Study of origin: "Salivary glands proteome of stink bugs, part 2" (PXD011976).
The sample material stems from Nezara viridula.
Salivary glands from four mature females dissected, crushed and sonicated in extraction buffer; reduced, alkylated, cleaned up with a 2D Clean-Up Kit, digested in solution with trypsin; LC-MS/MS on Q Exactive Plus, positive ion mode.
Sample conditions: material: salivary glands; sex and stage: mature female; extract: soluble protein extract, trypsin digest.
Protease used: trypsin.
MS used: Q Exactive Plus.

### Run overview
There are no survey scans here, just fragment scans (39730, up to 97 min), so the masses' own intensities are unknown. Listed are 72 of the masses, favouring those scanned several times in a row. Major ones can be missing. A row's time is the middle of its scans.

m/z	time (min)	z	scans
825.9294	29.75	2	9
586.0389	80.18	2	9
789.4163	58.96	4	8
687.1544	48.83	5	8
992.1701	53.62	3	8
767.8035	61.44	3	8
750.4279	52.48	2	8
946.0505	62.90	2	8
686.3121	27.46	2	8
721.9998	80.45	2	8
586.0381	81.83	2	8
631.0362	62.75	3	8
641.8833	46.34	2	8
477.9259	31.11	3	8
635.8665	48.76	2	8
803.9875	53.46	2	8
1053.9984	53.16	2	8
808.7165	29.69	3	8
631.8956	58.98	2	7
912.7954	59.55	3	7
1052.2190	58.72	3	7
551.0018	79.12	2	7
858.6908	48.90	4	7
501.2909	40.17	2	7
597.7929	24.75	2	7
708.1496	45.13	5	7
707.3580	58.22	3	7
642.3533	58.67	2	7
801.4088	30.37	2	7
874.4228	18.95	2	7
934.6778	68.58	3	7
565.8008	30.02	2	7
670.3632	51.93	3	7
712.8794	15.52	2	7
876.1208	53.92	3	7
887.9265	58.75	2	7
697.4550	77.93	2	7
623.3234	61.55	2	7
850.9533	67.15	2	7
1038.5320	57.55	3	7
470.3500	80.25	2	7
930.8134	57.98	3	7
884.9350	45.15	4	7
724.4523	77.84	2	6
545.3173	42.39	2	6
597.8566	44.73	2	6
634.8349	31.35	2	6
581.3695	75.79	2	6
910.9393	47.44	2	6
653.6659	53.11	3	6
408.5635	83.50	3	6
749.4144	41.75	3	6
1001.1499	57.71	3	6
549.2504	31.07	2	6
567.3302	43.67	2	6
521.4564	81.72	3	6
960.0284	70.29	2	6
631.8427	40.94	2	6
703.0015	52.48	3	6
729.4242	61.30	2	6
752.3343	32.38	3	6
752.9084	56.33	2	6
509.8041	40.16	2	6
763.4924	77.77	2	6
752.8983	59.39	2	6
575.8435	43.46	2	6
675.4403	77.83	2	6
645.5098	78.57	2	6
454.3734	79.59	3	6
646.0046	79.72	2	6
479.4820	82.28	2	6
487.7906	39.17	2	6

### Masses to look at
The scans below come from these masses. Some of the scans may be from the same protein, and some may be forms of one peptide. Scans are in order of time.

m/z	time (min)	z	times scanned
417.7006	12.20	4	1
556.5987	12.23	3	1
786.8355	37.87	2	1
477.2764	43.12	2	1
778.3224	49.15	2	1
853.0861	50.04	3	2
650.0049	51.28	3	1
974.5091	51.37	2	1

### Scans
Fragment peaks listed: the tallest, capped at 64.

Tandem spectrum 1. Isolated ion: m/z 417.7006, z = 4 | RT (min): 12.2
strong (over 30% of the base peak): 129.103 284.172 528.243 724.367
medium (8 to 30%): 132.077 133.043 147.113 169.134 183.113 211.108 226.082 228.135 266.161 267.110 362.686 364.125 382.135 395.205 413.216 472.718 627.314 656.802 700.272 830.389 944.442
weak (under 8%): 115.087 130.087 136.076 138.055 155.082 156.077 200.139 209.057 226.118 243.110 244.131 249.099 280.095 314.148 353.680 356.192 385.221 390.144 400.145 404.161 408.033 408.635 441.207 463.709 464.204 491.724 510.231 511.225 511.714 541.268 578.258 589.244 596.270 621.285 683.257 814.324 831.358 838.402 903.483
Peak labels: 147.113 -> y(1) +K | 284.172 -> y(2) +H | 413.216 -> y(3) +E | 528.243 -> y(4) +D | 627.314 -> y(5) +V | 724.367 -> y(6) +P | 362.686 -> y(6)++ | 838.402 -> y(7) +N | 541.268 -> y(9)++ +DK | 621.285 -> y(10)++ +C(cam) | 656.802 -> y(11)++ +A | 228.135 -> b(2) +LN | 356.192 -> b(3) +Q | 830.389 -> b(7) | 472.718 -> b(8)++ +N | 129.103 -> y(1)-H2O | 130.087 -> y(1)-NH3 | 266.161 -> y(2)-H2O | 395.205 -> y(3)-H2O | 510.231 -> y(4)-H2O | 353.680 -> y(6)-H2O++ | 211.108 -> b(2)-NH3 | 463.709 -> b(8)-H2O++ | 464.204 -> b(8)-NH3++ | 200.139 -> a(2) | 243.110 -> internal-NQ | 244.131 -> internal-DK | 249.099 -> internal-EH-H2O | 267.110 -> internal-EH | 314.148 -> internal-NQA | 364.125 -> internal-DEH-H2O | 382.135 -> internal-DEH | 404.161 -> internal-C(cam)DK | 578.258 -> internal-PVDEH | 133.043 -> immonium C(cam)
Hits:
1. LNQAC(cam)DKNPVDEHK (0.99)
Protein: Coatomer subunit alpha (NEZAVI_LOCUS3146, A0A9P0H3A2)

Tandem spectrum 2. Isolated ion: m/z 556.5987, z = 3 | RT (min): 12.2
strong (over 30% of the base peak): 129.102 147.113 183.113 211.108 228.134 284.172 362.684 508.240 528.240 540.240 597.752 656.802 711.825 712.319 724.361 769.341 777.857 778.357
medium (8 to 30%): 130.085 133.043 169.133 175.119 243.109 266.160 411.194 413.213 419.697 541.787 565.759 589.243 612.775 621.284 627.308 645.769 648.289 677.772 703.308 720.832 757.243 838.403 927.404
The same neutral mass as scan 1, in a different charge state and at about the same time. Shared peaks include that scan's y(3), y(4), y(5), y(6), y(6)++, y(7), y(10)++ and y(11)++.
Peak labels: 147.113 -> y(1) +K | 284.172 -> y(2) +H | 413.213 -> y(3) +E | 528.240 -> y(4) +D | 627.308 -> y(5) +V | 724.361 -> y(6) +P | 362.684 -> y(6)++ | 838.403 -> y(7) +N | 621.284 -> y(10)++ +C(cam)DK | 656.802 -> y(11)++ +A | 720.832 -> y(12)++ +Q | 777.857 -> y(13)++ +N | 228.134 -> b(2) +LN | 129.102 -> y(1)-H2O | 130.085 -> y(1)-NH3 | 266.160 -> y(2)-H2O | 411.194 -> y(7)-NH3++ | 612.775 -> y(10)-NH3++ | 648.289 -> y(11)-NH3++ | 711.825 -> y(12)-H2O++ | 712.319 -> y(12)-NH3++ | 769.341 -> y(13)-NH3++ | 211.108 -> b(2)-NH3 | 927.404 -> b(8)-NH3 | 243.109 -> internal-NQ | 133.043 -> immonium C(cam) | 778.357 -> y(13)++ M+1
Hits:
1. LNQAC(cam)DKNPVDEHK (0.99)
Protein: Coatomer subunit alpha (NEZAVI_LOCUS3146, A0A9P0H3A2)

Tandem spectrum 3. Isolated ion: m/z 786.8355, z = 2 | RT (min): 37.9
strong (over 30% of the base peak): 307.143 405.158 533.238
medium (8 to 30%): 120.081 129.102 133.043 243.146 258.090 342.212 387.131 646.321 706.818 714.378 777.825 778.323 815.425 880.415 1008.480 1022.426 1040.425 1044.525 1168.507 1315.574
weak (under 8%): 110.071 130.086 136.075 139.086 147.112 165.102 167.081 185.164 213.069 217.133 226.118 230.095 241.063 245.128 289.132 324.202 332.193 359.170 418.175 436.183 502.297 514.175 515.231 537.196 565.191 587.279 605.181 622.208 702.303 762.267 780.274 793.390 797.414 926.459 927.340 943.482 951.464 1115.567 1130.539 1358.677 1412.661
Peak labels: 147.112 -> y(1) +K | 307.143 -> y(2) +C(cam) | 436.183 -> y(3) +E | 533.238 -> y(4) +P | 646.321 -> y(5) +L | 793.390 -> y(6) +F | 880.415 -> y(7) +S | 951.464 -> y(8) +A | 1008.480 -> y(9) +G | 1168.507 -> y(10) +C(cam) | 1315.574 -> y(11) +F | 706.818 -> y(12)++ +P | 258.090 -> b(2) +C(cam)P | 405.158 -> b(3) +F | 565.191 -> b(4) +C(cam) | 622.208 -> b(5) +G | 780.274 -> b(7) +AS | 927.340 -> b(8) +F | 1040.425 -> b(9) +L | 129.102 -> y(1)-H2O | 130.086 -> y(1)-NH3 | 289.132 -> y(2)-H2O | 418.175 -> y(3)-H2O | 515.231 -> y(4)-H2O | 762.267 -> b(7)-H2O | 1022.426 -> b(9)-H2O | 133.043 -> a(1) | 230.095 -> a(2) | 537.196 -> a(4) | 777.825 -> precursor-H2O++ | 778.323 -> precursor-NH3++ | 217.133 -> internal-PF-CO | 245.128 -> internal-PF | 387.131 -> internal-PEC(cam) | 120.081 -> immonium F
Hits:
1. C(cam)PFC(cam)GASFLPEC(cam)K (0.99)
Protein: Coatomer subunit alpha (NEZAVI_LOCUS3146, A0A9P0H3A2)

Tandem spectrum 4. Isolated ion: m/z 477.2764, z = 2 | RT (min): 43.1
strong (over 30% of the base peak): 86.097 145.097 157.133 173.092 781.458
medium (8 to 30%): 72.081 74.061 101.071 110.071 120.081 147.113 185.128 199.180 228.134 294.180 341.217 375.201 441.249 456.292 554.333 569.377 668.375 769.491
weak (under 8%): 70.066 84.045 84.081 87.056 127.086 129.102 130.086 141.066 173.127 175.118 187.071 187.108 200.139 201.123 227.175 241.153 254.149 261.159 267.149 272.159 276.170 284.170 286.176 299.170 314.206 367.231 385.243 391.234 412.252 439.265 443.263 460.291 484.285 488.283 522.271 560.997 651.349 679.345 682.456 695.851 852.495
Peak labels: 147.113 -> y(1) +K | 294.180 -> y(2) +F | 441.249 -> y(3) +F | 554.333 -> y(4) +L | 668.375 -> y(5) +N | 781.458 -> y(6) +I | 391.234 -> y(6)++ | 852.495 -> y(7) +A | 173.092 -> b(2) +TA | 286.176 -> b(3) +I | 129.102 -> y(1)-H2O | 130.086 -> y(1)-NH3 | 276.170 -> y(2)-H2O | 651.349 -> y(5)-NH3 | 74.061 -> a(1) | 145.097 -> a(2) | 200.139 -> internal-IN-CO | 228.134 -> internal-IN | 261.159 -> internal-LF | 299.170 -> internal-AIN | 341.217 -> internal-INL | 375.201 -> internal-NLF | 412.252 -> internal-AINL | 488.283 -> internal-INLF | 522.271 -> internal-NLFF | 84.081 -> immonium K-NH3 | 86.097 -> immonium L/I | 87.056 -> immonium N | 120.081 -> immonium F
Hits:
1. TAINLFFK (0.99)
Protein: Coatomer subunit alpha (NEZAVI_LOCUS3146, A0A9P0H3A2)
Another precursor seems to contribute: AISLLPALR/2 at m/z 477.31, with 175.118 -> y(1) | 185.128 -> b(2) | 272.159 -> b(3) | 385.243 -> b(4) | 456.292 -> y(4) | 569.377 -> y(5) | 682.456 -> y(6) | 769.491 -> y(7)

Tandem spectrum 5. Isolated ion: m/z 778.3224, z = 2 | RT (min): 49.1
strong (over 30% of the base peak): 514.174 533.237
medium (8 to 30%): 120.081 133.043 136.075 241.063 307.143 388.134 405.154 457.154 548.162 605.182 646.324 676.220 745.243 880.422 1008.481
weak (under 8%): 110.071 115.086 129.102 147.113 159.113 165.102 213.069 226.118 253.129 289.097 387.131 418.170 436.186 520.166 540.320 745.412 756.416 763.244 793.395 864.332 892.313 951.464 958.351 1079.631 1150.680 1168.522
Against scan 3, this peptide measures about 17.03 Da lighter. The peaks in common include that scan's y(3), y(4), y(5), y(6), y(7), y(8), y(9) and y(10). Shifted by that mass: scan 3's b(2) to 241.063, b(3) to 388.134, b(4) to 548.162, b(5) to 605.182, b(7) to 763.244.
Peak labels: 147.113 -> y(1) +K | 307.143 -> y(2) +C(cam) | 436.186 -> y(3) +E | 533.237 -> y(4) +P | 646.324 -> y(5) +L | 793.395 -> y(6) +F | 880.422 -> y(7) +S | 951.464 -> y(8) +A | 1008.481 -> y(9) +G | 1168.522 -> y(10) +C(cam) | 241.063 -> b(2) +C(pyrocam)P | 388.134 -> b(3) +F | 548.162 -> b(4) +C(cam) | 605.182 -> b(5) +G | 676.220 -> b(6) +A | 763.244 -> b(7) +S | 129.102 -> y(1)-H2O | 418.170 -> y(3)-H2O | 745.243 -> b(7)-H2O | 892.313 -> b(8)-H2O | 213.069 -> a(2) | 520.166 -> a(4) | 289.097 -> internal-C(cam)GA | 387.131 -> internal-PEC(cam) | 120.081 -> immonium F | 133.043 -> immonium C(cam)
Hits:
1. C(pyrocam)PFC(cam)GASFLPEC(cam)K (0.75)
Protein: Coatomer subunit alpha (NEZAVI_LOCUS3146, A0A9P0H3A2), if the peptide is right

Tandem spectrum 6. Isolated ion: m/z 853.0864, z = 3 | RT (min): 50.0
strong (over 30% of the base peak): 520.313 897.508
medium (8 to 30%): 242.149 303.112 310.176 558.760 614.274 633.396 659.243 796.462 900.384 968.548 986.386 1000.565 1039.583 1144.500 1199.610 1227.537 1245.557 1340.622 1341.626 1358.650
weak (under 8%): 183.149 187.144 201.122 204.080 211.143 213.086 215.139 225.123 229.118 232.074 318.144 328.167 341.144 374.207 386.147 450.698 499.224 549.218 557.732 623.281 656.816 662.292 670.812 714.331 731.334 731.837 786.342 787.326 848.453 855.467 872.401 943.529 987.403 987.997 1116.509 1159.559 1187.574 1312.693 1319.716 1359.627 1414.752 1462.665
Peak labels: 310.176 -> y(2) +YK | 520.313 -> y(4) +PI | 633.396 -> y(5) +I | 796.462 -> y(6) +Y | 897.508 -> y(7) +T | 968.548 -> y(8) +A | 1039.583 -> y(9) +A | 1199.610 -> y(10) +C(cam) | 1312.693 -> y(11) +I | 242.149 -> b(2) +LQ | 786.342 -> b(6) | 900.384 -> b(7) +N | 450.698 -> b(7)++ | 499.224 -> b(8)++ +P | 1144.500 -> b(9) +F | 1245.557 -> b(10) +T | 623.281 -> b(10)++ | 1358.650 -> b(11) +I | 225.123 -> b(2)-NH3 | 1227.537 -> b(10)-H2O | 614.274 -> b(10)-H2O++ | 1340.622 -> b(11)-H2O | 1341.626 -> b(11)-NH3 | 670.812 -> b(11)-H2O++ | 872.401 -> b(15)-H2O++ | 1116.509 -> a(9) | 183.149 -> internal-IP-CO | 187.144 -> internal-TI-CO | 204.080 -> internal-C(cam)A-CO | 211.143 -> internal-IP | 215.139 -> internal-TI | 232.074 -> internal-C(cam)A | 303.112 -> internal-C(cam)AA | 374.207 -> internal-YIP
Hits:
1. LQYDEHNPFTIC(cam)AATYIPIYK (0.99)
Protein: Coatomer subunit alpha (NEZAVI_LOCUS3146, A0A9P0H3A2)

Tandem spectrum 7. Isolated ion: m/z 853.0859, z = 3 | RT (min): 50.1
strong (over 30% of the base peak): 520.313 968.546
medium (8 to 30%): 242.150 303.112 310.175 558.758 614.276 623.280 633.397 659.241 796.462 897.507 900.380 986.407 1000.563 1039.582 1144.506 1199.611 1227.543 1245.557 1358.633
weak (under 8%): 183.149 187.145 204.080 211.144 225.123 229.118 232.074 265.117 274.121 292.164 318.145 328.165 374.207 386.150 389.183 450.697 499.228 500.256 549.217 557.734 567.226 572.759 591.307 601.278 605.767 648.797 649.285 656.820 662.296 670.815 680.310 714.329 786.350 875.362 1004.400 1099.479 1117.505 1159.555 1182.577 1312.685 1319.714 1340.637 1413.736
Same precursor as scan 6 and at about the same time. Recurring here: that scan's y(4), y(5), y(6), y(7), y(8), y(9), y(10) and y(11).
Peak labels: 310.175 -> y(2) +YK | 520.313 -> y(4) +PI | 633.397 -> y(5) +I | 796.462 -> y(6) +Y | 897.507 -> y(7) +T | 968.546 -> y(8) +A | 1039.582 -> y(9) +A | 1199.611 -> y(10) +C(cam) | 1312.685 -> y(11) +I | 1413.736 -> y(12) +T | 242.150 -> b(2) +LQ | 649.285 -> b(5) +YDE | 786.350 -> b(6) +H | 900.380 -> b(7) +N | 450.697 -> b(7)++ | 499.228 -> b(8)++ +P | 1144.506 -> b(9) +F | 572.759 -> b(9)++ | 1245.557 -> b(10) +T | 623.280 -> b(10)++ | 1358.633 -> b(11) +I | 292.164 -> y(2)-H2O | 1182.577 -> y(10)-NH3 | 591.307 -> y(10)-H2O++ | 225.123 -> b(2)-NH3 | 1227.543 -> b(10)-H2O | 614.276 -> b(10)-H2O++ | 1340.637 -> b(11)-H2O | 670.815 -> b(11)-H2O++ | 183.149 -> internal-IP-CO | 204.080 -> internal-C(cam)A-CO | 211.144 -> internal-IP | 232.074 -> internal-C(cam)A | 265.117 -> internal-TY | 274.121 -> internal-IC(cam) | 303.112 -> internal-C(cam)AA | 374.207 -> internal-YIP
Hits:
1. LQYDEHNPFTIC(cam)AATYIPIYK (0.99)
Protein: Coatomer subunit alpha (NEZAVI_LOCUS3146, A0A9P0H3A2)

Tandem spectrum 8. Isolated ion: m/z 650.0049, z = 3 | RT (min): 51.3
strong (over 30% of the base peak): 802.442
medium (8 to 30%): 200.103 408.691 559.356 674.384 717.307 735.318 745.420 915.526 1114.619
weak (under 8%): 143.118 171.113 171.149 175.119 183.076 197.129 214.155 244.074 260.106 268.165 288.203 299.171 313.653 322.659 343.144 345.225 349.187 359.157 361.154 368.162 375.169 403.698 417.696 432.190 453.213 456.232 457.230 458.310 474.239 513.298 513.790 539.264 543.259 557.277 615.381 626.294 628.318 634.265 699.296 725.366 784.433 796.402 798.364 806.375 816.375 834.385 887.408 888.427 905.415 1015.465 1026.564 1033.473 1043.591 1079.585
Peak labels: 175.119 -> y(1) +R | 288.203 -> y(2) +L | 345.225 -> y(3) +G | 458.310 -> y(4) +L | 559.356 -> y(5) +T | 674.384 -> y(6) +D | 745.420 -> y(7) +A | 802.442 -> y(8) +G | 915.526 -> y(9) +I | 1043.591 -> y(10) +Q | 1114.619 -> y(11) +A | 260.106 -> b(2) +VC(cam) | 361.154 -> b(3) +T | 474.239 -> b(4) +I | 634.265 -> b(5) +C(cam) | 735.318 -> b(6) +T | 834.385 -> b(7) +V | 905.415 -> b(8) +A | 1033.473 -> b(9) +Q | 784.433 -> y(8)-H2O | 1026.564 -> y(10)-NH3 | 343.144 -> b(3)-H2O | 456.232 -> b(4)-H2O | 717.307 -> b(6)-H2O | 816.375 -> b(7)-H2O | 887.408 -> b(8)-H2O | 1015.465 -> b(9)-H2O | 143.118 -> internal-VA-CO | 171.113 -> internal-VA | 200.103 -> internal-AQ | 299.171 -> internal-VAQ | 375.169 -> internal-C(cam)TI | 432.190 -> internal-C(cam)TVA
Hits:
1. VC(cam)TIC(cam)TVAQIGADTLGLR (0.99)
Protein: Coatomer subunit alpha (NEZAVI_LOCUS3146, A0A9P0H3A2)

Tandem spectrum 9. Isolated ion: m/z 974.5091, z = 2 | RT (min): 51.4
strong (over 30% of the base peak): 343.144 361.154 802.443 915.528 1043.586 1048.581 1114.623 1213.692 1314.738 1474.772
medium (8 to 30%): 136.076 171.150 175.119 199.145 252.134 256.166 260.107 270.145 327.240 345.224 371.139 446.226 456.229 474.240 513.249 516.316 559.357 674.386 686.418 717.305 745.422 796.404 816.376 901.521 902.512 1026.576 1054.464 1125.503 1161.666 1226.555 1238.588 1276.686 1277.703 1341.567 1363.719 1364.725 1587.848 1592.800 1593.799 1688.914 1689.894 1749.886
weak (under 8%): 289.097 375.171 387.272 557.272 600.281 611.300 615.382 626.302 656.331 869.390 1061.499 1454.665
Same neutral mass as scan 8, in a different charge state and at about the same time. The peaks in common include that scan's y(3), y(5), y(6), y(7), y(8), y(9), y(10) and y(11).
Peak labels: 175.119 -> y(1) +R | 345.224 -> y(3) +GL | 559.357 -> y(5) +TL | 674.386 -> y(6) +D | 745.422 -> y(7) +A | 802.443 -> y(8) +G | 915.528 -> y(9) +I | 1043.586 -> y(10) +Q | 1114.623 -> y(11) +A | 1213.692 -> y(12) +V | 1314.738 -> y(13) +T | 1474.772 -> y(14) +C(cam) | 1587.848 -> y(15) +I | 1688.914 -> y(16) +T | 260.107 -> b(2) +VC(cam) | 361.154 -> b(3) +T | 474.240 -> b(4) +I | 343.144 -> b(3)-H2O | 456.229 -> b(4)-H2O | 717.305 -> b(6)-H2O | 816.376 -> b(7)-H2O | 375.171 -> internal-C(cam)TI
Hits:
1. VC(cam)TIC(cam)TVAQIGADTLGLR (0.90)
Protein: Coatomer subunit alpha (NEZAVI_LOCUS3146, A0A9P0H3A2)

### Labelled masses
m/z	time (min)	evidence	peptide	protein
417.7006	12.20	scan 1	LNQAC(cam)DKNPVDEHK	Coatomer subunit alpha (A0A9P0H3A2)
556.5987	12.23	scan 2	LNQAC(cam)DKNPVDEHK	Coatomer subunit alpha (A0A9P0H3A2)
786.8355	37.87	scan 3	C(cam)PFC(cam)GASFLPEC(cam)K	Coatomer subunit alpha (A0A9P0H3A2)
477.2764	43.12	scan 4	TAINLFFK	Coatomer subunit alpha (A0A9P0H3A2)
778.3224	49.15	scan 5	C(pyrocam)PFC(cam)GASFLPEC(cam)K (uncertain)	Coatomer subunit alpha (A0A9P0H3A2), if the peptide is right
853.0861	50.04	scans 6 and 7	LQYDEHNPFTIC(cam)AATYIPIYK	Coatomer subunit alpha (A0A9P0H3A2)
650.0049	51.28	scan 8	VC(cam)TIC(cam)TVAQIGADTLGLR	Coatomer subunit alpha (A0A9P0H3A2)
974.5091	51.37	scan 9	VC(cam)TIC(cam)TVAQIGADTLGLR	Coatomer subunit alpha (A0A9P0H3A2)

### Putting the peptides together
- Scans 1, 2, 3, 4, 6, 7, 8 and 9: 5 peptides of Coatomer subunit alpha (NEZAVI_LOCUS3146, A0A9P0H3A2). These scans cover residues 1094-1101, 1131-1165, 1172-1184 and 1187-1204 of its 1211 residues. Scan 5 may belong here too.